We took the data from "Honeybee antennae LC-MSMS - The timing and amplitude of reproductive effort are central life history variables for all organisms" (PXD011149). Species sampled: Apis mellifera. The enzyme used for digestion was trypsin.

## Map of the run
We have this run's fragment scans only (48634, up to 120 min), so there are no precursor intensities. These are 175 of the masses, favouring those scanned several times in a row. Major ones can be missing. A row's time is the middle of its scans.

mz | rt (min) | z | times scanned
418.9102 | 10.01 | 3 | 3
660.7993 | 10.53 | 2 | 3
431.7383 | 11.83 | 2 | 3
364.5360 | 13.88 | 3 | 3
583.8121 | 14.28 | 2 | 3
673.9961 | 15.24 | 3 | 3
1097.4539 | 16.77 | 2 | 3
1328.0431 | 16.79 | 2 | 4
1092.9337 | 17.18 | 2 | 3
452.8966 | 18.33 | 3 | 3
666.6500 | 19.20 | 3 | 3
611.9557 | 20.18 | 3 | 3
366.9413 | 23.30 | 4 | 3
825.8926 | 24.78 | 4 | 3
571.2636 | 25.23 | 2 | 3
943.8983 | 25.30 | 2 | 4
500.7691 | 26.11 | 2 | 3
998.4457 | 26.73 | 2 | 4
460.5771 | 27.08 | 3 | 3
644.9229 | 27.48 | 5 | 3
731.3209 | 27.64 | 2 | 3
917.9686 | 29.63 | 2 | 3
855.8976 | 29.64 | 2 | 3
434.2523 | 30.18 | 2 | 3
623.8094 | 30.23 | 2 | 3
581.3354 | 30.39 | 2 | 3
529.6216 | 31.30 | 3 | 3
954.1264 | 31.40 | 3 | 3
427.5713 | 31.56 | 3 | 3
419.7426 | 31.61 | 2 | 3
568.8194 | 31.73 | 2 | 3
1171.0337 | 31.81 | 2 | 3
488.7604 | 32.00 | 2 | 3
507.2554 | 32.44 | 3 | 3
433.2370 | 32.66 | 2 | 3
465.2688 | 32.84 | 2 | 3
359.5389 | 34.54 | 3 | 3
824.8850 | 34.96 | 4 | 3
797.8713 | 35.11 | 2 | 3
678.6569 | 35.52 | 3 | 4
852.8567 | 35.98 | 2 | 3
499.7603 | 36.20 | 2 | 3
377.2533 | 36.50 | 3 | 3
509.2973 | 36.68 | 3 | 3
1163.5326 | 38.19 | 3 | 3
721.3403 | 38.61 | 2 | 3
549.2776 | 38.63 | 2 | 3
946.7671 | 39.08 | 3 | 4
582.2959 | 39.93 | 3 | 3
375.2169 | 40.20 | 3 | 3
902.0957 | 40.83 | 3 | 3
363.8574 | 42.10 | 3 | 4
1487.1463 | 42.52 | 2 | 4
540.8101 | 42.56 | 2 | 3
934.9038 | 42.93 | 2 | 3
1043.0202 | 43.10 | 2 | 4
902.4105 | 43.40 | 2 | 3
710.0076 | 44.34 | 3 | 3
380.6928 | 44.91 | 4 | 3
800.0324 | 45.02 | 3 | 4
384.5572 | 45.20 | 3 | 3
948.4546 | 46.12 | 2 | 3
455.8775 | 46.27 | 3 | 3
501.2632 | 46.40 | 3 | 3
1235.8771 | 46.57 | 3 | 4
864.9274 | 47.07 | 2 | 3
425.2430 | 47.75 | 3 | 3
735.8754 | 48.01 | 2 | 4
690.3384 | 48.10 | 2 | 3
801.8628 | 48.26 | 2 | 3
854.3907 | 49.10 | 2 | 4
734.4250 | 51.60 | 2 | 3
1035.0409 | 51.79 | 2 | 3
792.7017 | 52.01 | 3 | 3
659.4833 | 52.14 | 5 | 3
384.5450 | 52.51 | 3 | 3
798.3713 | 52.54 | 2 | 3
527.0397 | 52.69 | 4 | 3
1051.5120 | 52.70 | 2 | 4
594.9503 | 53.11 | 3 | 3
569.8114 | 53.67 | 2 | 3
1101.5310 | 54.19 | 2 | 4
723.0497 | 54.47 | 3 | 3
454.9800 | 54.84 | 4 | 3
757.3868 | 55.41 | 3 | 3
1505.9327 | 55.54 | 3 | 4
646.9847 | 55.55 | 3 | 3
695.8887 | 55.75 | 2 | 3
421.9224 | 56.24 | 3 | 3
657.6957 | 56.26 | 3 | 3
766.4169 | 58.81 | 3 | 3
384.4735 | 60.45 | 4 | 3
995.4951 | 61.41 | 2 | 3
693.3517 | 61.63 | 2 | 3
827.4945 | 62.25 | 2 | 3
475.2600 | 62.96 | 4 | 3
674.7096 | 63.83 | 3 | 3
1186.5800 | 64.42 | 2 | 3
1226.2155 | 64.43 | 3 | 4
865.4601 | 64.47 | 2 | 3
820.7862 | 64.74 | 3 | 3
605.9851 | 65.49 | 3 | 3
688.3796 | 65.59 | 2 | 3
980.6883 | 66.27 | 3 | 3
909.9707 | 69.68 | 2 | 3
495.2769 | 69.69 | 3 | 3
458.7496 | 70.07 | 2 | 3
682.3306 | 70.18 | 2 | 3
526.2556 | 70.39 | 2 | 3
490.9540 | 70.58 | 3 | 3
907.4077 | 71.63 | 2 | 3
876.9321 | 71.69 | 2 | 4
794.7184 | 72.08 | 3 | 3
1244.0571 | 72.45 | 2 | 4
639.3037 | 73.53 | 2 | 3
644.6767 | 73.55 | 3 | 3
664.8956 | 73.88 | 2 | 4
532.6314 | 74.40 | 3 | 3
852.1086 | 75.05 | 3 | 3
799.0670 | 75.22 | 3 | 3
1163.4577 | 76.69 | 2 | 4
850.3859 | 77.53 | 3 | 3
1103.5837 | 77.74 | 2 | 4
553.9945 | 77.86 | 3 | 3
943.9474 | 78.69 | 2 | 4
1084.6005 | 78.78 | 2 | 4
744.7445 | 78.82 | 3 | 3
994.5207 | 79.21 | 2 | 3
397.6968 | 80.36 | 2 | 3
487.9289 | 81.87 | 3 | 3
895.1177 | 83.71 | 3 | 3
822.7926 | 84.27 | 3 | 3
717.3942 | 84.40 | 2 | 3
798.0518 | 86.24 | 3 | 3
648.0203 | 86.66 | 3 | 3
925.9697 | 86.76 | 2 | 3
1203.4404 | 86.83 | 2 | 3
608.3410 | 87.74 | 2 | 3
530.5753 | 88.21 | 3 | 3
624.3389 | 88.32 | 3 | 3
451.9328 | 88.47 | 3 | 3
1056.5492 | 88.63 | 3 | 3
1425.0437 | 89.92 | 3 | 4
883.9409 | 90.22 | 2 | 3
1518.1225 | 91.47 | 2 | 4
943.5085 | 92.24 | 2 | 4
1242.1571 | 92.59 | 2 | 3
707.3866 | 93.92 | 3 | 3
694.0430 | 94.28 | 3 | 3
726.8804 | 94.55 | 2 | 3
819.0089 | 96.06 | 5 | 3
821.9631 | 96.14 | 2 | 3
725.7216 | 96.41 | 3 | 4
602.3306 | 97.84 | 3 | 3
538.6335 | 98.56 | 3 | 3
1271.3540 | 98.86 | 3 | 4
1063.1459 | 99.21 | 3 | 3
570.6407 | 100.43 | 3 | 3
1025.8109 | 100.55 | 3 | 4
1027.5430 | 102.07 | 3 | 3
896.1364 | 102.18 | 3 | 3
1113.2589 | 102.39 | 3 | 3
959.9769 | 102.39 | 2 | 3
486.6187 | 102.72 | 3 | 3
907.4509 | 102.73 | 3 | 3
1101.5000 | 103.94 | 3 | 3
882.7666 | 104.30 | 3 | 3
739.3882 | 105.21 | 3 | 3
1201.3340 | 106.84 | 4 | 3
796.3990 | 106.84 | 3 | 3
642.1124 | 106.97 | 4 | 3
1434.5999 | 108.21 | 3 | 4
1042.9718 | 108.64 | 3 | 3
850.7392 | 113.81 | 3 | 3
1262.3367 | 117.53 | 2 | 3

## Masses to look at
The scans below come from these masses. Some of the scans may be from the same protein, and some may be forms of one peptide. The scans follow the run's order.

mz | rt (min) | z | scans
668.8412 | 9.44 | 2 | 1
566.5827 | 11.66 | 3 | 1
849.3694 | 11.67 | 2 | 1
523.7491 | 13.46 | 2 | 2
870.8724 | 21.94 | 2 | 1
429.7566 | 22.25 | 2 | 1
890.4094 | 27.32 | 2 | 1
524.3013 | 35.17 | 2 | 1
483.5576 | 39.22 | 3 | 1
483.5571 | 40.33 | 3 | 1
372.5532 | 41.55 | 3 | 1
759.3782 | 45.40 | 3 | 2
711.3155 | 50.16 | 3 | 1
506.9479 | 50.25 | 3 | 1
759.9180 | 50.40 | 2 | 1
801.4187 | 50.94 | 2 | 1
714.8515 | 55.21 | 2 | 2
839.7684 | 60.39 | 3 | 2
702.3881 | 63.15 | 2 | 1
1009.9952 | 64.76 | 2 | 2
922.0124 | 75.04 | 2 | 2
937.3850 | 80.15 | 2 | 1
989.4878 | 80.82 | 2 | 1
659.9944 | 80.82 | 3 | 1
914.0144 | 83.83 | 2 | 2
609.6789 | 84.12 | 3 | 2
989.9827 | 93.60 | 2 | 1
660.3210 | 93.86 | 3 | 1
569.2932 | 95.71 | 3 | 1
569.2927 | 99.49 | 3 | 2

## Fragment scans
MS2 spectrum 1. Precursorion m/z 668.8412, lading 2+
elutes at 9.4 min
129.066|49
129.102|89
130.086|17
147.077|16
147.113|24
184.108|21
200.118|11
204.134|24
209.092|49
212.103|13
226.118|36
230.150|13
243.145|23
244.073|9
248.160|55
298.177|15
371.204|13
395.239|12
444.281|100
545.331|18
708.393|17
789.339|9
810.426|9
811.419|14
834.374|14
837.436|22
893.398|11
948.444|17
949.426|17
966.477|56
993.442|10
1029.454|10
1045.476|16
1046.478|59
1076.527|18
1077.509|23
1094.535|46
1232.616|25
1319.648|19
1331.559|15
Rank 1: NKQEEYTPVTK (99%)
Protein: NADPH--cytochrome P450 reductase (LOC724870, A0A7M7H363)
Explained peaks: 444.281: y4, 129.102: y1-H2O, 966.477: y8, 248.160: y2, 1094.535: y9, 226.118: b2-NH3, 147.113: y1, 1077.509: y9-NH3, 243.145: b2, 837.436: y7, 1076.527: y9-H2O, 545.331: y5, 130.086: y1-NH3, 708.393: y6, 298.177: int(TPV), 371.204: b3, 230.150: y2-H2O, 893.398: b7

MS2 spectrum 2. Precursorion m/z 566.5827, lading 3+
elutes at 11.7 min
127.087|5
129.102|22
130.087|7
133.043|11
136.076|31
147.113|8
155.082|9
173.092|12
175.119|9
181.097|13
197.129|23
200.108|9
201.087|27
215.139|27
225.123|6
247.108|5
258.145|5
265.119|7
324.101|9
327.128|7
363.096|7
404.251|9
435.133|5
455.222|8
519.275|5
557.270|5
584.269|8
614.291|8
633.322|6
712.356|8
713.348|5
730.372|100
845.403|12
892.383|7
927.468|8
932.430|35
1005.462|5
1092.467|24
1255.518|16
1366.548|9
Rank 1: ELAEYC[+57.0215]SDPNDKEK (99%)
Protein: NADPH--cytochrome P450 reductase (LOC724870, A0A7M7H363)
Explained peaks: 730.372: y6, 932.430: y8, 136.076: imm Y, 201.087: int(AE), 215.139: a2, 1092.467: y9, 129.102: y1-H2O, 1255.518: y10, 845.403: y7, 173.092: int(AE-CO), 133.043: imm C(cam), 324.101: int(YC[+57.0215]), 404.251: y3, 1366.548: y11-H2O, 712.356: y6-H2O, 147.113: y1, 584.269: int(PNDKE), 455.222: int(PNDK), 327.128: int(DPN), 363.096: int(C[+57.0215]SD), 130.087: y1-NH3, 633.322: y5, 225.123: b2-H2O, 713.348: y6-NH3, 258.145: y2-H2O, 519.275: y4

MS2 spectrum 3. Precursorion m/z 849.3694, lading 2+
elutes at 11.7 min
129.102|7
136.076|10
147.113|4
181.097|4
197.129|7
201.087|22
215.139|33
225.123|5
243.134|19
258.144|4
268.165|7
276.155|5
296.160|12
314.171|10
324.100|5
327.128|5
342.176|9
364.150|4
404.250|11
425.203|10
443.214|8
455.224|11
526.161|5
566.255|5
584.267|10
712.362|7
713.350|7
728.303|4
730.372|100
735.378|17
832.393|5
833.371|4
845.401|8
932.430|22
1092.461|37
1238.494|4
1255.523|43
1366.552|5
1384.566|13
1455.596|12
Same neutral mass as scan 2, in a different charge state and at about the same time. Shared peaks include that scan's y1, y3, y6, y7, y8, y9 and y10.
Rank 1: ELAEYC[+57.0215]SDPNDKEK (99%)
Protein: NADPH--cytochrome P450 reductase (LOC724870, A0A7M7H363)
Explained peaks: 730.372: y6, 1255.523: y10, 1092.461: y9, 215.139: a2, 932.430: y8, 201.087: int(AE), 243.134: b2, 1384.566: y11, 1455.596: y12, 296.160: b3-H2O, 455.224: int(PNDK), 404.250: y3, 314.171: b3, 425.203: b4-H2O, 584.267: int(PNDKE), 136.076: imm Y, 845.401: y7, 443.214: b4, 129.102: y1-H2O, 712.362: y6-H2O, 713.350: y6-NH3, 225.123: b2-H2O, 1366.552: y11-H2O, 526.161: int(YC[+57.0215]SD), 324.100: int(YC[+57.0215]), 276.155: y2, 327.128: int(DPN), 728.303: y12^2, 1238.494: y10-NH3, 147.113: y1, 364.150: int(AEY), 258.144: y2-H2O

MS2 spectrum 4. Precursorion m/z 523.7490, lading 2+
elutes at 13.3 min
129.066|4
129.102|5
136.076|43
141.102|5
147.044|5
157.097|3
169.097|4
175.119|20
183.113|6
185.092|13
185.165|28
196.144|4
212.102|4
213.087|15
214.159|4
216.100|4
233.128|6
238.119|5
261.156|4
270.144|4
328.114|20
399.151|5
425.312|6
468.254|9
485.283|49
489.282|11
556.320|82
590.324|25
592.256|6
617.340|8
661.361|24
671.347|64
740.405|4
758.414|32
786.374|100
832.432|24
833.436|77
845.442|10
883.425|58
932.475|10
Rank 1: YPDDAPNVR (99%)
Protein: Ubiquitin-conjugating enzyme E2 variant 2 (409920, A0A7M7R6N8)
Explained peaks: 786.374: y7, 556.320: y5, 671.347: y6, 883.425: y8, 485.283: y4, 136.076: imm Y, 328.114: int(PDD), 175.119: y1, 213.087: int(PD), 185.092: int(PD-CO), 468.254: y4-NH3, 233.128: a2, 141.102: int(AP-CO), 399.151: int(PDDA), 212.102: int(PN), 169.097: int(AP)

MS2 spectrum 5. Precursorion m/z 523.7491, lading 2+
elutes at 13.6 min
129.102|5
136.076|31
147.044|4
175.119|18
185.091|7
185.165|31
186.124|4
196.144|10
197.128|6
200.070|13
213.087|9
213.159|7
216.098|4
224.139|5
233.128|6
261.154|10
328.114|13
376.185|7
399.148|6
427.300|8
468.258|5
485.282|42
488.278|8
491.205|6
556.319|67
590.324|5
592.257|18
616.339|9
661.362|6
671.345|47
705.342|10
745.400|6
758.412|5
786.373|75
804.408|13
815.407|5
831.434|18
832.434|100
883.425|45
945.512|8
Same precursor as scan 4 and at about the same time. The peaks in common include that scan's y1, y4, y5, y6, y7 and y8.
Rank 1: YPDDAPNVR (99%)
Protein: Ubiquitin-conjugating enzyme E2 variant 2 (409920, A0A7M7R6N8)
Explained peaks: 786.373: y7, 556.319: y5, 671.345: y6, 883.425: y8, 485.282: y4, 136.076: imm Y, 175.119: y1, 328.114: int(PDD), 213.087: int(PD), 185.091: int(PD-CO), 233.128: a2, 399.148: int(PDDA), 468.258: y4-NH3

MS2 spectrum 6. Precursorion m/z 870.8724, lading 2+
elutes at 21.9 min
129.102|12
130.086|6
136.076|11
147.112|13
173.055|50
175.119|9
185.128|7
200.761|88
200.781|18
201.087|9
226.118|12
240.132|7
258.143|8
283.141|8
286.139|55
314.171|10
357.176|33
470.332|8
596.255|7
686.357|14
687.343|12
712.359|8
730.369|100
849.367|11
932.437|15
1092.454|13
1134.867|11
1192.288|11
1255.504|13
Against scan 2, this peptide measures about 43.00 Da heavier. Recurring here: that scan's y1, y6, y8, y9 and y10.
Rank 1: [+43.0058]-ELAEYC[+57.0215]SDPNDKEK (90%)
Protein: NADPH--cytochrome P450 reductase (LOC724870, A0A7M7H363)
Explained peaks: 730.369: y6, 286.139: b2, 173.055: b1, 357.176: b3, 932.437: y8, 1255.504: y10, 1092.454: y9, 147.112: y1, 129.102: y1-H2O, 136.076: imm Y, 314.171: int(LAE), 201.087: int(AE), 258.143: a2, 712.359: y6-H2O, 185.128: int(LA), 130.086: y1-NH3

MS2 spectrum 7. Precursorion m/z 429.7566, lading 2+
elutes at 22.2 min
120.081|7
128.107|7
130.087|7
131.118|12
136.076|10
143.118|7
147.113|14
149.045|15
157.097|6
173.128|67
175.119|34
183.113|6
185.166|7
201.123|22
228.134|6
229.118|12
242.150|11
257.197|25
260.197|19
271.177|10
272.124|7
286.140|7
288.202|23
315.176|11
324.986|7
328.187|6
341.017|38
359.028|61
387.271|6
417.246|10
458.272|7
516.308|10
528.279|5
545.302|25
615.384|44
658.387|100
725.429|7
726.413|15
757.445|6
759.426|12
Rank 1: TVLQELR (99%)
Protein: Ubiquitin-conjugating enzyme E2 variant 2 (409920, A0A7M7R6N8)
Explained peaks: 658.387: y5, 173.128: a2, 175.119: y1, 545.302: y4, 288.202: y2, 201.123: b2, 242.150: int(LQ), 271.177: y2-NH3, 417.246: y3, 183.113: b2-H2O, 528.279: y4-NH3

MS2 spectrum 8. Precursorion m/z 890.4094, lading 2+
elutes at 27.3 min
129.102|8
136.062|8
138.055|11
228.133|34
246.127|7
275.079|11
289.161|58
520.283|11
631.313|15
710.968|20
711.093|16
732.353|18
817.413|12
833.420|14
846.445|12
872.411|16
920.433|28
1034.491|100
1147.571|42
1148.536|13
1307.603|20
Rank 1: INMNC[+57.0215]INSTTGAVDNR (99%)
Protein: Ubiquitin-conjugating enzyme E2 variant 2 (409920, A0A7M7R6N8)
Explained peaks: 1034.491: y10, 289.161: y2, 1147.571: y11, 228.133: b2, 920.433: y9, 1307.603: y12, 732.353: y7, 631.313: y6, 833.420: y8, 275.079: int(NC[+57.0215])

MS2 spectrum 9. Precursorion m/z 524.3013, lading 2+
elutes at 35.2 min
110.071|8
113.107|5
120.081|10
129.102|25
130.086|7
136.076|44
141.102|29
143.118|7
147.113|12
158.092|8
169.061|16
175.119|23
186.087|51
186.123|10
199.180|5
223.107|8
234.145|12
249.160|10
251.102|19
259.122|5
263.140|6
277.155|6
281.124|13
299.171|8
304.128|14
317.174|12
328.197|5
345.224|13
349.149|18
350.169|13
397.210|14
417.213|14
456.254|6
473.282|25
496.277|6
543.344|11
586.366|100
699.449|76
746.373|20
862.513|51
Rank 1: ANYIIQGLR (99%)
Protein: Aldehyde dehydrogenase, mitochondrial (550687, A0A7M7R7A7)
Explained peaks: 586.366: y5, 699.449: y6, 862.513: y7, 186.087: b2, 136.076: imm Y, 473.282: y4, 175.119: y1, 349.149: b3, 169.061: b2-NH3, 345.224: y3, 249.160: int(YI-CO), 158.092: a2, 299.171: int(IQG), 456.254: y4-NH3, 277.155: int(YI), 328.197: y3-NH3

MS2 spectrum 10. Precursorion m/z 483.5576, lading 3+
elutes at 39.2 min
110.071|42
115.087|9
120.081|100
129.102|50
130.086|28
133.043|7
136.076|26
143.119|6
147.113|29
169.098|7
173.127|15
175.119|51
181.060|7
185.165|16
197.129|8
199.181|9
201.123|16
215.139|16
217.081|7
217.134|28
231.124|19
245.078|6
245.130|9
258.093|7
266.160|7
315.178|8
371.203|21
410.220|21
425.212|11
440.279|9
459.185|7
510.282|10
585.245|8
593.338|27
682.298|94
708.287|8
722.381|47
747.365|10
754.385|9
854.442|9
Rank 1: KHPFPC[+57.0215]PC[+57.0215]SYR (99%)
Protein: NADPH--cytochrome P450 reductase (LOC724870, A0A7M7H363)
Explained peaks: 120.081: imm F, 682.298: y5, 175.119: y1, 110.071: imm H, 217.134: int(PF-CO), 136.076: imm Y, 425.212: y3, 510.282: b4, 245.130: int(PF), 585.245: y4, 266.160: b2, 258.093: int(PC[+57.0215]), 133.043: imm C(cam)

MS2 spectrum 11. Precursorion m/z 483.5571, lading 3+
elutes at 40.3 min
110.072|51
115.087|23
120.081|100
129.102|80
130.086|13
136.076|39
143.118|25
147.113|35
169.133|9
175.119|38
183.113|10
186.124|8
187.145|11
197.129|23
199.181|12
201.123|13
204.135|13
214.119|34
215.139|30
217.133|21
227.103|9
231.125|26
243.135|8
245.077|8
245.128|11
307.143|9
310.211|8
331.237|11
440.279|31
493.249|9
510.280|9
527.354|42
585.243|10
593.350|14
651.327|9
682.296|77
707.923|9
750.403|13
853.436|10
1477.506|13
Same precursor as scan 10. Shared peaks include that scan's b4, y1, y4 and y5.
Rank 1: KHPFPC[+57.0215]PC[+57.0215]SYR (90%)
Protein: NADPH--cytochrome P450 reductase (LOC724870, A0A7M7H363)
Explained peaks: 120.081: imm F, 682.296: y5, 110.072: imm H, 136.076: imm Y, 175.119: y1, 585.243: y4, 510.280: b4, 493.249: b4-NH3

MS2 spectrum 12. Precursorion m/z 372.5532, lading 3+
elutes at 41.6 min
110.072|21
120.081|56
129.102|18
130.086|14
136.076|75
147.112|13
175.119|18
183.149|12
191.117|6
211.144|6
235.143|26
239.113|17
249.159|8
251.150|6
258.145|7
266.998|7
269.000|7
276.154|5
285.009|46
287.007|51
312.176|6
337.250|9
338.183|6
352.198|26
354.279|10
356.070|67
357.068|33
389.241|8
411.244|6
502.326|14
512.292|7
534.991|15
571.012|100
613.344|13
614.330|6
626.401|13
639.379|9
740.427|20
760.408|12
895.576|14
Rank 1: IYVTHLLEK (99%)
Protein: NADPH--cytochrome P450 reductase (LOC724870, A0A7M7H363)
Explained peaks: 136.076: imm Y, 352.198: int(THL), 110.072: imm H, 740.427: y6, 129.102: y1-H2O, 130.086: y1-NH3, 502.326: y4, 147.112: y1, 639.379: y5, 389.241: y3, 249.159: a2, 258.145: y2-H2O, 411.244: y7-H2O^2, 614.330: b5, 338.183: int(VTH), 276.154: y2

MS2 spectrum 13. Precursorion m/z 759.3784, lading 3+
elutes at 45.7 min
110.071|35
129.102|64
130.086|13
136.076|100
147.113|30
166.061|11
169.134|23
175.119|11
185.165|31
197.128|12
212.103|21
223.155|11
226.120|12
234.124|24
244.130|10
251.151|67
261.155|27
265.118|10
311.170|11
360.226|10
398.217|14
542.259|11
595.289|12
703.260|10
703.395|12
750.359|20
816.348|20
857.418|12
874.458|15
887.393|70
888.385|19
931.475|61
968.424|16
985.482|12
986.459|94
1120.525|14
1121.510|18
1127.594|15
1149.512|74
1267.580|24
Rank 1: YETGDHLAVYPVNNTELVNK (98%)
Protein: NADPH--cytochrome P450 reductase (LOC724870, A0A7M7H363)
Explained peaks: 136.076: imm Y, 986.459: b9, 1149.512: b10, 887.393: b8, 251.151: int(HL), 129.102: y1-H2O, 931.475: y8, 110.071: imm H, 147.113: y1, 261.155: y2, 169.134: int(PV-CO), 816.348: b7, 1127.594: y10, 130.086: y1-NH3, 703.395: y6, 197.128: int(PV), 223.155: int(HL-CO), 311.170: int(PVN), 360.226: y3, 265.118: a2, 703.260: b6, 244.130: y2-NH3

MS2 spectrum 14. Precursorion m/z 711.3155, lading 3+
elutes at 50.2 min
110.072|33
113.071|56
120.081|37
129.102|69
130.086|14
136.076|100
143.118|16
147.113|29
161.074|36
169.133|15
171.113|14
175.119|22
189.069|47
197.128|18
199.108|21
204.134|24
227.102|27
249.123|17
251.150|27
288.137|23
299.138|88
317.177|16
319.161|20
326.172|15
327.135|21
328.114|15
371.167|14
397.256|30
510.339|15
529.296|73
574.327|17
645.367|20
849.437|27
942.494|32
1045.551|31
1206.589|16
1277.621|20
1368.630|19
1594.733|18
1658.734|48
Rank 1: GMVADPEEC[+57.0215]DM[+15.9949]EELIHLK (90%)
Protein: NADPH--cytochrome P450 reductase (LOC724870, A0A7M7H363)
Explained peaks: 129.102: y1-H2O, 1658.734: y13, 189.069: b2, 161.074: a2, 110.072: imm H, 397.256: y3, 147.113: y1, 288.137: b3, 1594.733: y13-CH4SO, 510.339: y4, 130.086: y1-NH3

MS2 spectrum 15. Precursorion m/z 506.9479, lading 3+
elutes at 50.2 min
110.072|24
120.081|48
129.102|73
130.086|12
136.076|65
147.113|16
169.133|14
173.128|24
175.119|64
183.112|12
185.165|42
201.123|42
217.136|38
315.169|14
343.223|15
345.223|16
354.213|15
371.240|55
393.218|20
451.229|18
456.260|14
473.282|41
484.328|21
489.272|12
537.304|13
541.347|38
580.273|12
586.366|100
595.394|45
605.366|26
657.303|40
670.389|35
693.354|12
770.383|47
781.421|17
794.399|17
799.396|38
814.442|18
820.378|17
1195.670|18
Against scan 9, the neutral mass is about 471.23 Da heavier. The peaks in common include scan 9's y1, y3, y4 and y5. Shifted by that mass: scan 9's b3 to 820.378 (b7 here).
Rank 1: DIDKANYIIQGLR (90%)
Protein: Aldehyde dehydrogenase, mitochondrial (550687, A0A7M7R7A7)
Explained peaks: 586.366: y5, 136.076: imm Y, 175.119: y1, 201.123: a2, 473.282: y4, 820.378: b7, 345.223: y3, 456.260: y4-NH3
Looks chimeric with: KLVTYIQEGIPVR, charge 3, m/z 505.97; its peaks: 371.240: y3, 541.347: y5, 605.366: b5, 670.389: y6

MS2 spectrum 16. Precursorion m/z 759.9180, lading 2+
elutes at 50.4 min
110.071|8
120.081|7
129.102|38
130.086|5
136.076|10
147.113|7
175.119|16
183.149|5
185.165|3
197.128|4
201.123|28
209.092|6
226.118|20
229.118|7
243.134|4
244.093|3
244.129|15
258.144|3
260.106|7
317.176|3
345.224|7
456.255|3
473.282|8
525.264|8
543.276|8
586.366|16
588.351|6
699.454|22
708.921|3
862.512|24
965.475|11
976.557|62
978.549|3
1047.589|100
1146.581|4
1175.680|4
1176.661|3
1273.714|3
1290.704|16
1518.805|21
Same neutral mass as scan 15, at another charge and at about the same time. The peaks in common include scan 15's y1, y3, y4 and y5.
Rank 1: DIDKANYIIQGLR (99%)
Protein: Aldehyde dehydrogenase, mitochondrial (550687, A0A7M7R7A7)
Explained peaks: 1047.589: y9, 976.557: y8, 201.123: a2, 862.512: y7, 699.454: y6, 1290.704: y11, 586.366: y5, 175.119: y1, 244.129: int(DK), 136.076: imm Y, 473.282: y4, 543.276: b5, 525.264: b5-H2O, 345.224: y3, 229.118: b2, 588.351: y10^2, 1175.680: y10, 456.255: y4-NH3

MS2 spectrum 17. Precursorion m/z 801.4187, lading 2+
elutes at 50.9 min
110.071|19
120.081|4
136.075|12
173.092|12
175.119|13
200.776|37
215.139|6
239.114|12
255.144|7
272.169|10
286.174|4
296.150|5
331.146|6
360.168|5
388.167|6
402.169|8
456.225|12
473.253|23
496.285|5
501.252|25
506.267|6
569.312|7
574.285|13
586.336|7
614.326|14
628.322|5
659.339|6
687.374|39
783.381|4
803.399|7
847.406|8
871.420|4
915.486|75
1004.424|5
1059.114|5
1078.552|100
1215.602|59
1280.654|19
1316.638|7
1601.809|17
Rank 1: TALTHYLDITSNPR (99%)
Protein: NADPH--cytochrome P450 reductase (LOC724870, A0A7M7H363)
Explained peaks: 1078.552: y9, 915.486: y8, 1215.602: y10, 687.374: y6, 473.253: y4, 110.071: imm H, 1601.809: precursor, 175.119: y1, 574.285: y5, 456.225: y4-NH3, 136.075: imm Y, 239.114: int(TH), 173.092: b2, 272.169: y2, 1316.638: y11, 255.144: y2-NH3, 215.139: int(LT), 506.267: b5-H2O, 286.174: b3

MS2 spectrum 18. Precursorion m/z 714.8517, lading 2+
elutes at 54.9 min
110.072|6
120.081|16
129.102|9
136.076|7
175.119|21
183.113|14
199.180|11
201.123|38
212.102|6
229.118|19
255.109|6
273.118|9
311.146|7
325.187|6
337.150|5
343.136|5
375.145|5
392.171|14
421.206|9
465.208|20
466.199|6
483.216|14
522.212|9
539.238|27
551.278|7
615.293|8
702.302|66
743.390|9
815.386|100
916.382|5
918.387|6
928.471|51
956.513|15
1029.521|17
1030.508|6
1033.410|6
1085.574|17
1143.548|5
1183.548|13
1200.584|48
Rank 1: EVGNTILYFGC[+57.0215]R (99%)
Protein: NADPH--cytochrome P450 reductase (LOC724870, A0A7M7H363)
Explained peaks: 815.386: y6, 702.302: y5, 928.471: y7, 1200.584: y10, 201.123: a2, 539.238: y4, 175.119: y1, 229.118: b2, 1029.521: y8, 120.081: imm F, 483.216: b5-H2O, 392.171: y3, 1183.548: y10-NH3, 273.118: int(GNT), 522.212: y4-NH3, 136.076: imm Y, 255.109: int(GNT-H2O), 375.145: y3-NH3

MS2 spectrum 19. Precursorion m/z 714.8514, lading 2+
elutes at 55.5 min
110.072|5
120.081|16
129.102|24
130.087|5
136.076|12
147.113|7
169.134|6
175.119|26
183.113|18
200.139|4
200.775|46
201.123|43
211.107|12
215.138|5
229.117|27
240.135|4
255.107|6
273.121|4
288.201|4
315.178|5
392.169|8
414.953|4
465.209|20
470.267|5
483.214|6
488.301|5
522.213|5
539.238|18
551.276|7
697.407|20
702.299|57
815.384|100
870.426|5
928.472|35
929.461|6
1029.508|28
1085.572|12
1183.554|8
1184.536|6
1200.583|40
The same precursor as scan 18. The peaks in common include scan 18's y1, y3, y4, y5, y6, y7, y8 and y10.
Rank 1: EVGNTILYFGC[+57.0215]R (99%)
Protein: NADPH--cytochrome P450 reductase (LOC724870, A0A7M7H363)
Explained peaks: 815.384: y6, 702.299: y5, 201.123: a2, 1200.583: y10, 928.472: y7, 1029.508: y8, 229.117: b2, 175.119: y1, 539.238: y4, 120.081: imm F, 211.107: b2-H2O, 136.076: imm Y, 392.169: y3, 1183.554: y10-NH3, 483.214: b5-H2O, 522.213: y4-NH3, 215.138: int(TI)

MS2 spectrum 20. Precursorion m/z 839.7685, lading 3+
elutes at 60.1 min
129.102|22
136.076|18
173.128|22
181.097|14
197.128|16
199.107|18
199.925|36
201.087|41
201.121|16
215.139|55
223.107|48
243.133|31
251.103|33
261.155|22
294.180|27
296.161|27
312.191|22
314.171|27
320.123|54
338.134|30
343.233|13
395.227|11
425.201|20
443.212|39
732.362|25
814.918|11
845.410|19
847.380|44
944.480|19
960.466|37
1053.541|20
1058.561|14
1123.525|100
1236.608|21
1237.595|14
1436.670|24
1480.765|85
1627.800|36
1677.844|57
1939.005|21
Rank 1: SYSIQPTIFPTTQTSENSFIKK (60%); or other (40%)
Protein: NADPH--cytochrome P450 reductase (LOC724870, A0A7M7H363), if the peptide is right
Explained peaks: 1480.765: y13, 320.123: b3-H2O, 223.107: a2, 251.103: b2, 338.134: b3, 294.180: int(PTI-H2O), 129.102: y1-H2O, 312.191: int(PTI), 1939.005: y17, 136.076: imm Y
Looks chimeric with: EIAEIYLDENEVNK, charge 2, m/z 839.91; its peaks: 243.133: b2, 261.155: y2, 314.171: b3, 443.212: b4, 847.380: y7, 960.466: y8, 1123.525: y9, 1236.608: y10

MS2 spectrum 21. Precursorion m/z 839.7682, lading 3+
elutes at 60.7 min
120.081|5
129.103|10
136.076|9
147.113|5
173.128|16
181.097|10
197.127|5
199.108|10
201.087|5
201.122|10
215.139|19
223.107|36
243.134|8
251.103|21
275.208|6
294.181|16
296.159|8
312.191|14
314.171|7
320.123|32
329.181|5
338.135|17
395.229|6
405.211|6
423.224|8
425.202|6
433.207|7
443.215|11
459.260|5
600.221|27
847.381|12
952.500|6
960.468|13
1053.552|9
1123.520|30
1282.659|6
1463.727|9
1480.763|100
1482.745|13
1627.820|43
Rank 1: SYSIQPTIFPTTQTSENSFIKK (90%)
Protein: NADPH--cytochrome P450 reductase (LOC724870, A0A7M7H363)
Explained peaks: 1480.763: y13, 1627.820: y14, 223.107: a2, 320.123: b3-H2O, 251.103: b2, 215.139: int(TI), 338.135: b3, 173.128: int(SI-CO), 294.181: int(PTI-H2O), 312.191: int(PTI), 129.103: y1-H2O, 199.108: int(PT), 181.097: int(PT-H2O), 201.122: int(SI), 136.076: imm Y, 1053.552: y9, 1463.727: y13-NH3, 433.207: b4-H2O, 275.208: y2, 952.500: y8, 1282.659: y11, 459.260: int(PTIF), 120.081: imm F, 147.113: y1, 329.181: int(SIQ), 197.127: int(TI-H2O)
Looks chimeric with: EIAEIYLDENEVNK, charge 2, m/z 839.91; its peaks: 243.134: b2, 314.171: b3, 443.215: b4, 847.381: y7, 960.468: y8, 1123.520: y9

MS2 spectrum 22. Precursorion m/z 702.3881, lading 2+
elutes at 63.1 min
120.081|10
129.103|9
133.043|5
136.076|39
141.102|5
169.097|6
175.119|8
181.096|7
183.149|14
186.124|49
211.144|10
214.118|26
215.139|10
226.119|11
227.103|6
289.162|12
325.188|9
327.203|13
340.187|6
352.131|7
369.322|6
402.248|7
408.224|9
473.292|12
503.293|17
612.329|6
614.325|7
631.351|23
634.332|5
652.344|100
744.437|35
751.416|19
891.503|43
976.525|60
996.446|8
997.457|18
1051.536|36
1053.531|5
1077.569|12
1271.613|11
Rank 1: NVLTPQVPFGGFK (99%)
Protein: Aldehyde dehydrogenase, mitochondrial (550687, A0A7M7R7A7)
Explained peaks: 652.344: y6, 976.525: y9, 186.124: a2, 214.118: b2, 751.416: y7, 327.203: b3, 1077.569: y10, 226.119: int(PQ), 215.139: int(LT), 120.081: imm F, 325.188: int(PQV), 408.224: y4, 129.103: y1-H2O

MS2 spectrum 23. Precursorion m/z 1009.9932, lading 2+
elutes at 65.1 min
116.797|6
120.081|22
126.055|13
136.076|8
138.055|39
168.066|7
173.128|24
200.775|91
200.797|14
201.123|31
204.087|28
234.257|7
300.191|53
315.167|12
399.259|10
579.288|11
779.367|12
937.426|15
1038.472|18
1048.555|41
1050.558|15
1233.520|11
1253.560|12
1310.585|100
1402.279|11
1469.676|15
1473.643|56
Rank 1: SLVVFYGSQTGTAEEFAGR (99%)
Protein: NADPH--cytochrome P450 reductase (LOC724870, A0A7M7H363)
Explained peaks: 1310.585: y13, 1473.643: y14, 300.191: b3, 201.123: b2, 173.128: a2, 120.081: imm F, 1038.472: y10, 937.426: y9, 1253.560: y12, 779.367: y7, 579.288: y5, 399.259: b4, 136.076: imm Y

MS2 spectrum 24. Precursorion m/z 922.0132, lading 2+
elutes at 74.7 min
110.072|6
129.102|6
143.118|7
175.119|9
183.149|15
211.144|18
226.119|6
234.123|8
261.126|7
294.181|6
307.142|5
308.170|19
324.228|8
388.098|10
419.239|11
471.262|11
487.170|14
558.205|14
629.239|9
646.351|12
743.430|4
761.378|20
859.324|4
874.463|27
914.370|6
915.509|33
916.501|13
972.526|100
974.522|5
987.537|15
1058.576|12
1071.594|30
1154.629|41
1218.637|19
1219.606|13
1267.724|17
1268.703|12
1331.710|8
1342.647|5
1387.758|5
Rank 1: LSTPIIM[+15.9949]VGPGTGIAPFR (90%)
Protein: NADPH--cytochrome P450 reductase (LOC724870, A0A7M7H363)
Explained peaks: 972.526: y10, 1154.629: y12-CH4SO, 915.509: y9, 1071.594: y11, 1218.637: y12, 1267.724: y13-CH4SO, 471.262: int(PIIM[+15.9949]), 419.239: y3, 175.119: y1, 1331.710: y13, 324.228: int(PII)

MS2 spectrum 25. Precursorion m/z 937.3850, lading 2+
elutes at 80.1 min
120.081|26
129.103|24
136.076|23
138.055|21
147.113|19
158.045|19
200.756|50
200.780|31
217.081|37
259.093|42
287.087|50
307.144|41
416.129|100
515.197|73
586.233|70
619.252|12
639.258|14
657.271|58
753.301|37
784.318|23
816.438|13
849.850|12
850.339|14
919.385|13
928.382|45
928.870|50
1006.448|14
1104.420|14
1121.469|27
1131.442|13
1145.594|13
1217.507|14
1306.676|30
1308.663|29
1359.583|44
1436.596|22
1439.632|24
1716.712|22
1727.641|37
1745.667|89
Rank 1: not identified

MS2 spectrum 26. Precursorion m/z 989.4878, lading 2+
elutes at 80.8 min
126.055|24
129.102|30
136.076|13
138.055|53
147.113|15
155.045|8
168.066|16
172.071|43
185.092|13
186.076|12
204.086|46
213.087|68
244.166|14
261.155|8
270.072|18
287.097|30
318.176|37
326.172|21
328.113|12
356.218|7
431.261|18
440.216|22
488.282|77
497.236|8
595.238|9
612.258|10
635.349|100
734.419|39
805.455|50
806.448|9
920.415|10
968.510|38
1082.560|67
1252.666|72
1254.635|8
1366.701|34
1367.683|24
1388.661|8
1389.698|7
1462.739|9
Rank 1: NGDPDLNGLNYAVFGLGNK (99%)
Protein: NADPH--cytochrome P450 reductase (LOC724870, A0A7M7H363)
Explained peaks: 635.349: y6, 488.282: y5, 1252.666: y12, 213.087: int(DP), 1082.560: y10, 805.455: y8, 172.071: b2, 734.419: y7, 968.510: y9, 318.176: y3, 1366.701: y13, 287.097: b3, 129.102: y1-H2O, 440.216: int(PDLN), 326.172: int(PDL), 431.261: y4, 270.072: b3-NH3, 147.113: y1, 185.092: int(DP-CO), 136.076: imm Y, 328.113: int(DPD), 612.258: b6, 595.238: b6-NH3, 261.155: y2, 155.045: b2-NH3, 497.236: int(PDLNG)

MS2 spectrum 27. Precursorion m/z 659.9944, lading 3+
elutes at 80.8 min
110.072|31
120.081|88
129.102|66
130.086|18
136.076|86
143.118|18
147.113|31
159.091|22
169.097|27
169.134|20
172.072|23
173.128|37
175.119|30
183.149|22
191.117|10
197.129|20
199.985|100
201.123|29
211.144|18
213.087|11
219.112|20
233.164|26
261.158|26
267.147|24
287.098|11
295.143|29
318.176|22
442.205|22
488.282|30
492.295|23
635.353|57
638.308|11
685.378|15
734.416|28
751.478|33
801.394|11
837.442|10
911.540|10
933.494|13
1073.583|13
The same neutral mass as scan 26, in a different charge state and at about the same time. Recurring here: that scan's b2, b3, y1, y2, y3, y5, y6 and y7.
Rank 1: NGDPDLNGLNYAVFGLGNK (90%)
Protein: NADPH--cytochrome P450 reductase (LOC724870, A0A7M7H363)
Explained peaks: 120.081: imm F, 136.076: imm Y, 129.102: y1-H2O, 635.353: y6, 147.113: y1, 488.282: y5, 734.416: y7, 261.158: y2, 172.072: b2, 318.176: y3, 130.086: y1-NH3, 287.098: b3, 837.442: y16-H2O^2

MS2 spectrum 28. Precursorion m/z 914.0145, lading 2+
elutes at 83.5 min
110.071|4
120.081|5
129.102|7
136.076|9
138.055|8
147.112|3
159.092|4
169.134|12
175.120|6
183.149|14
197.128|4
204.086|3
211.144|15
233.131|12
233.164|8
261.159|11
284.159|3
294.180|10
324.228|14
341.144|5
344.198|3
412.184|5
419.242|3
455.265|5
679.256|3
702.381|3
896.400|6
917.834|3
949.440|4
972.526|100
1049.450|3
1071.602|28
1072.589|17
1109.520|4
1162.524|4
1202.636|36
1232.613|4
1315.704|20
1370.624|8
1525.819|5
Relative to scan 24, the neutral mass is about 16.00 Da lighter. The peaks in common include scan 24's y1, y3, y10 and y11. Moved by the same mass: scan 24's y12 to 1202.636.
Rank 1: LSTPIIMVGPGTGIAPFR (90%)
Protein: NADPH--cytochrome P450 reductase (LOC724870, A0A7M7H363)
Explained peaks: 972.526: y10, 1202.636: y12, 1071.602: y11, 211.144: int(PI), 324.228: int(PII), 183.149: int(PI-CO), 175.120: y1, 120.081: imm F, 419.242: y3, 344.198: int(IMV), 284.159: b3-H2O

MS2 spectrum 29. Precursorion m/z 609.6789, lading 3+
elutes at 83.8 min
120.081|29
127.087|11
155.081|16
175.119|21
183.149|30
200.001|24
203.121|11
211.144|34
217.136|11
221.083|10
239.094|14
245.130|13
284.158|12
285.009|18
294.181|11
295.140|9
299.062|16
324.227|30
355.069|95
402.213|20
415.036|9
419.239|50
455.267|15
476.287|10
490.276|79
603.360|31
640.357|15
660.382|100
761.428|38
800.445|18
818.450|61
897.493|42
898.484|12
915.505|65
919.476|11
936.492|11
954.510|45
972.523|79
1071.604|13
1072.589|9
The same neutral mass as scan 28, at another charge and at about the same time. Recurring here: that scan's y1, y3 and y10.
Rank 1: LSTPIIMVGPGTGIAPFR (99%)
Protein: NADPH--cytochrome P450 reductase (LOC724870, A0A7M7H363)
Explained peaks: 660.382: y6, 490.276: y4, 972.523: y10, 915.505: y9, 818.450: y8, 419.239: y3, 954.510: y10-H2O, 897.493: y9-H2O, 761.428: y7, 211.144: int(PI), 603.360: y5, 183.149: int(PI-CO), 324.227: int(PII), 120.081: imm F, 175.119: y1, 402.213: y3-NH3, 800.445: y8-H2O, 155.081: int(GP), 455.267: int(PIIM), 245.130: int(IM), 284.158: b3-H2O, 898.484: y9-NH3, 127.087: int(GP-CO), 217.136: int(IM-CO)

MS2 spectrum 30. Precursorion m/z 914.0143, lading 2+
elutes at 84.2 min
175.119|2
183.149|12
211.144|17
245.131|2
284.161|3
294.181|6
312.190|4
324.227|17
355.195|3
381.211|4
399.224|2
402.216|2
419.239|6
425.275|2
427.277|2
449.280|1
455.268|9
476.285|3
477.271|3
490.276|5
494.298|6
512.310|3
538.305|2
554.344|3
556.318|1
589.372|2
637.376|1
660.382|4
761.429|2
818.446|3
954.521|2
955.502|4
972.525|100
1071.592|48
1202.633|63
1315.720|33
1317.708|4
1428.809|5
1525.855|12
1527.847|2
The same precursor as scan 28. The peaks in common include that scan's y1, y3, y10, y11 and y12.
Rank 1: LSTPIIMVGPGTGIAPFR (99%)
Protein: NADPH--cytochrome P450 reductase (LOC724870, A0A7M7H363)
Explained peaks: 972.525: y10, 1202.633: y12, 1071.592: y11, 1315.720: y13, 324.227: int(PII), 211.144: int(PI), 1525.855: y15, 183.149: int(PI-CO), 455.268: int(PIIM), 494.298: b5-H2O, 419.239: y3, 294.181: int(TPI-H2O), 1428.809: y14, 490.276: y4, 312.190: int(TPI), 660.382: y6, 381.211: b4-H2O, 955.502: y10-NH3, 284.161: b3-H2O, 512.310: b5, 818.446: y8, 399.224: b4, 245.131: int(IM), 175.119: y1, 402.216: y3-NH3, 954.521: y10-H2O, 425.275: int(TPII), 761.429: y7

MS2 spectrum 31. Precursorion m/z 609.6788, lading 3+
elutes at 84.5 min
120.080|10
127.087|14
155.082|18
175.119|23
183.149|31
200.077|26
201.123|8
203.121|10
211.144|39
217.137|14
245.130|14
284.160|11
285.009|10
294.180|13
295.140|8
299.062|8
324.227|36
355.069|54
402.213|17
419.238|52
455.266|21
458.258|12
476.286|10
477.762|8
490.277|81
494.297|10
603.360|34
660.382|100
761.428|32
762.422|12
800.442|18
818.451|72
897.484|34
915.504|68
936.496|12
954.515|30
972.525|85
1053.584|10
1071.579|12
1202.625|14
Same neutral mass as scan 28, at another charge. The peaks in common include that scan's y1, y3, y10 and y12.
Rank 1: LSTPIIMVGPGTGIAPFR (99%)
Protein: NADPH--cytochrome P450 reductase (LOC724870, A0A7M7H363)
Explained peaks: 660.382: y6, 972.525: y10, 490.277: y4, 818.451: y8, 915.504: y9, 419.238: y3, 211.144: int(PI), 324.227: int(PII), 603.360: y5, 761.428: y7, 183.149: int(PI-CO), 954.515: y10-H2O, 175.119: y1, 455.266: int(PIIM), 800.442: y8-H2O, 155.082: int(GP), 402.213: y3-NH3, 1202.625: y12, 127.087: int(GP-CO), 245.130: int(IM), 217.137: int(IM-CO), 458.258: y9^2, 284.160: b3-H2O, 494.297: b5-H2O, 120.080: imm F, 1053.584: y11-H2O, 477.762: y10-H2O^2, 201.123: b2

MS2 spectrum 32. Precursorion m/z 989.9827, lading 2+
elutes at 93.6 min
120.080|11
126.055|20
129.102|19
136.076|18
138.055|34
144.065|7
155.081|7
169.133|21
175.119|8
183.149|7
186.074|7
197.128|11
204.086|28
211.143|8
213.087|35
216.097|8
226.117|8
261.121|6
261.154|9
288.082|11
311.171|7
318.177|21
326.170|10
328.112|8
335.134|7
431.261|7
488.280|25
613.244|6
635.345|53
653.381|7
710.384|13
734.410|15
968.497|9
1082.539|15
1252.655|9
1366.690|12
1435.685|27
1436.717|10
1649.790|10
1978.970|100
Against scan 27, this peptide measures about 0.99 Da heavier. Recurring here: scan 27's y2, y3, y5, y6 and y7. Moved by the same mass: that scan's b3 to 288.082.
Rank 1: N[+0.9840]GDPDLNGLNYAVFGLGNK (90%)
Protein: NADPH--cytochrome P450 reductase (LOC724870, A0A7M7H363)
Explained peaks: 635.345: y6, 488.280: y5, 318.177: y3, 129.102: y1-H2O, 136.076: imm Y, 1082.539: y10, 734.410: y7, 1366.690: y13, 288.082: b3, 120.080: imm F, 326.170: int(PDL), 1252.655: y12, 968.497: y9, 261.154: y2, 328.112: int(DPD), 431.261: y4, 613.244: b6

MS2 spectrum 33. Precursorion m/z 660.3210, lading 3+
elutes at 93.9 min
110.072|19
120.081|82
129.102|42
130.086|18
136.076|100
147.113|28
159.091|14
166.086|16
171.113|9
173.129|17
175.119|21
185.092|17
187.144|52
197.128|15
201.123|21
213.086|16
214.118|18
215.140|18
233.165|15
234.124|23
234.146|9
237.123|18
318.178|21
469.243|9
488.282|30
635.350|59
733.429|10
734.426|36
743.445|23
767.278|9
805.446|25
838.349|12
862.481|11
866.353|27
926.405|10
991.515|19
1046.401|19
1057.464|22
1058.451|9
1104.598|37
Rank 1: N[+0.9840]GDPDLNGLNYAVFGLGNK (45%); or NGDPDLN[+0.9840]GLNYAVFGLGNK (35%); or other (20%)
Localization is not certain.
Protein: NADPH--cytochrome P450 reductase (LOC724870, A0A7M7H363), if the peptide is right
Explained peaks, assuming the first: 136.076: imm Y, 120.081: imm F, 635.350: y6, 129.102: y1-H2O, 734.426: y7, 488.282: y5, 147.113: y1, 318.178: y3, 130.086: y1-NH3, 185.092: int(DP-CO), 213.086: int(DP), 767.278: b8-NH3, 171.113: int(GL)

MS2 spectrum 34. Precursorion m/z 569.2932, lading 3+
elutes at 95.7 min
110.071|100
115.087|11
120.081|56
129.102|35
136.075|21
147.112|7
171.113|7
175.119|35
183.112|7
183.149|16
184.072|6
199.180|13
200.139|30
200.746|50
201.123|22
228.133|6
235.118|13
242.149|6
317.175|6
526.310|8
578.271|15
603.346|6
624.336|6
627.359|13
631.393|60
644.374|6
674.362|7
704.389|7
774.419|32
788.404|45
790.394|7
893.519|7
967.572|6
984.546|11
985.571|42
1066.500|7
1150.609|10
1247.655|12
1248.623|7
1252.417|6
Rank 1: HPSHPPC[+57.0215]YVPIFVR (90%)
Protein: NADPH--cytochrome P450 reductase (LOC724870, A0A7M7H363)
Explained peaks: 110.071: imm H, 631.393: y5, 120.081: imm F, 175.119: y1, 136.075: imm Y, 235.118: b2, 1247.655: y10, 1150.609: y9, 893.519: y7, 624.336: y10^2

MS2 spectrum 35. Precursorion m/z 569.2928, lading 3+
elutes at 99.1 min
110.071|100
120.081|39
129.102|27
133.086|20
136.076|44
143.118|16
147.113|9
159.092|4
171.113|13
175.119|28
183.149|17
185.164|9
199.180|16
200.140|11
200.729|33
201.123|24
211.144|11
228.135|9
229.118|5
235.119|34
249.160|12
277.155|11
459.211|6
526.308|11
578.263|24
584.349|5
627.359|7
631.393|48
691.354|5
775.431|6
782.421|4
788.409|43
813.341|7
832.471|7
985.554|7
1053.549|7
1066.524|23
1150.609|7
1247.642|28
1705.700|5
Same precursor as scan 34, but 3 min later. Shared peaks include that scan's b2, y1, y5 and y9.
Rank 1: HPSHPPC[+57.0215]YVPIFVR (99%)
Protein: NADPH--cytochrome P450 reductase (LOC724870, A0A7M7H363)
Explained peaks: 110.071: imm H, 631.393: y5, 136.076: imm Y, 120.081: imm F, 235.119: b2, 175.119: y1, 183.149: int(PI-CO), 211.144: int(PI), 813.341: b7, 1150.609: y9, 1053.549: y8, 459.211: b4

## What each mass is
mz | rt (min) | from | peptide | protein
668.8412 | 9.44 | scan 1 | NKQEEYTPVTK | NADPH--cytochrome P450 reductase (A0A7M7H363)
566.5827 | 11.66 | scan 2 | ELAEYC[+57.0215]SDPNDKEK | NADPH--cytochrome P450 reductase (A0A7M7H363)
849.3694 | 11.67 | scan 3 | ELAEYC[+57.0215]SDPNDKEK | NADPH--cytochrome P450 reductase (A0A7M7H363)
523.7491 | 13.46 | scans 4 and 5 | YPDDAPNVR | Ubiquitin-conjugating enzyme E2 variant 2 (A0A7M7R6N8)
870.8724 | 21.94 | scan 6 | [+43.0058]-ELAEYC[+57.0215]SDPNDKEK | NADPH--cytochrome P450 reductase (A0A7M7H363)
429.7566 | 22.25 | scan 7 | TVLQELR | Ubiquitin-conjugating enzyme E2 variant 2 (A0A7M7R6N8)
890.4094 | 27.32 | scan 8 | INMNC[+57.0215]INSTTGAVDNR | Ubiquitin-conjugating enzyme E2 variant 2 (A0A7M7R6N8)
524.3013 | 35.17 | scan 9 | ANYIIQGLR | Aldehyde dehydrogenase, mitochondrial (A0A7M7R7A7)
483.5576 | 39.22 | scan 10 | KHPFPC[+57.0215]PC[+57.0215]SYR | NADPH--cytochrome P450 reductase (A0A7M7H363)
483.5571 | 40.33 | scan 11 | KHPFPC[+57.0215]PC[+57.0215]SYR | NADPH--cytochrome P450 reductase (A0A7M7H363)
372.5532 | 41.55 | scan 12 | IYVTHLLEK | NADPH--cytochrome P450 reductase (A0A7M7H363)
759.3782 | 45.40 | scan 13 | YETGDHLAVYPVNNTELVNK | NADPH--cytochrome P450 reductase (A0A7M7H363)
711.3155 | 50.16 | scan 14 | GMVADPEEC[+57.0215]DM[+15.9949]EELIHLK | NADPH--cytochrome P450 reductase (A0A7M7H363)
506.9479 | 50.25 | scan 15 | DIDKANYIIQGLR | Aldehyde dehydrogenase, mitochondrial (A0A7M7R7A7)
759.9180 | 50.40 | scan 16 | DIDKANYIIQGLR | Aldehyde dehydrogenase, mitochondrial (A0A7M7R7A7)
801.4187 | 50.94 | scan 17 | TALTHYLDITSNPR | NADPH--cytochrome P450 reductase (A0A7M7H363)
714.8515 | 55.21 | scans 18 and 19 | EVGNTILYFGC[+57.0215]R | NADPH--cytochrome P450 reductase (A0A7M7H363)
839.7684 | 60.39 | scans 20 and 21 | SYSIQPTIFPTTQTSENSFIKK | NADPH--cytochrome P450 reductase (A0A7M7H363)
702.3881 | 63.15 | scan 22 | NVLTPQVPFGGFK | Aldehyde dehydrogenase, mitochondrial (A0A7M7R7A7)
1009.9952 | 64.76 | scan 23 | SLVVFYGSQTGTAEEFAGR | NADPH--cytochrome P450 reductase (A0A7M7H363)
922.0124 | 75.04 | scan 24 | LSTPIIM[+15.9949]VGPGTGIAPFR | NADPH--cytochrome P450 reductase (A0A7M7H363)
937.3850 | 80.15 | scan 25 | no label | -
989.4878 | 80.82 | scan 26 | NGDPDLNGLNYAVFGLGNK | NADPH--cytochrome P450 reductase (A0A7M7H363)
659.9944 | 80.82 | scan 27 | NGDPDLNGLNYAVFGLGNK | NADPH--cytochrome P450 reductase (A0A7M7H363)
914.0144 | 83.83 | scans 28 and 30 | LSTPIIMVGPGTGIAPFR | NADPH--cytochrome P450 reductase (A0A7M7H363)
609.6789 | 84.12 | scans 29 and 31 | LSTPIIMVGPGTGIAPFR | NADPH--cytochrome P450 reductase (A0A7M7H363)
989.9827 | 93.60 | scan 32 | N[+0.9840]GDPDLNGLNYAVFGLGNK | NADPH--cytochrome P450 reductase (A0A7M7H363)
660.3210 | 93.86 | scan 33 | N[+0.9840]GDPDLNGLNYAVFGLGNK (only a guess) | NADPH--cytochrome P450 reductase (A0A7M7H363), if the peptide is right
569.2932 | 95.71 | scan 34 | HPSHPPC[+57.0215]YVPIFVR | NADPH--cytochrome P450 reductase (A0A7M7H363)
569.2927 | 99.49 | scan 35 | HPSHPPC[+57.0215]YVPIFVR | NADPH--cytochrome P450 reductase (A0A7M7H363)

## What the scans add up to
- Scans 1, 2, 3, 6, 10, 11, 12, 13, 14, 17, 18, 19, 21, 23, 24, 26, 27, 28, 29, 30, 31, 32, 34 and 35: 13 peptides of NADPH--cytochrome P450 reductase (LOC724870, A0A7M7H363). These scans cover residues 59-91, 98-116, 128-145, 177-195, 334-353, 378-402, 408-421, 518-531, 541-558, 573-584 and 619-627 of its 694 residues. Scans 20 and 33 may belong here too.
- Scans 4, 5, 7 and 8: 3 peptides of Ubiquitin-conjugating enzyme E2 variant 2 (409920, A0A7M7R6N8). These scans cover residues 74-82, 87-102 and 118-124 of its 144 residues.
- Scans 9, 15, 16 and 22: 3 peptides of Aldehyde dehydrogenase, mitochondrial (550687, A0A7M7R7A7). These scans cover residues 445-457 and 467-479 of its 510 residues.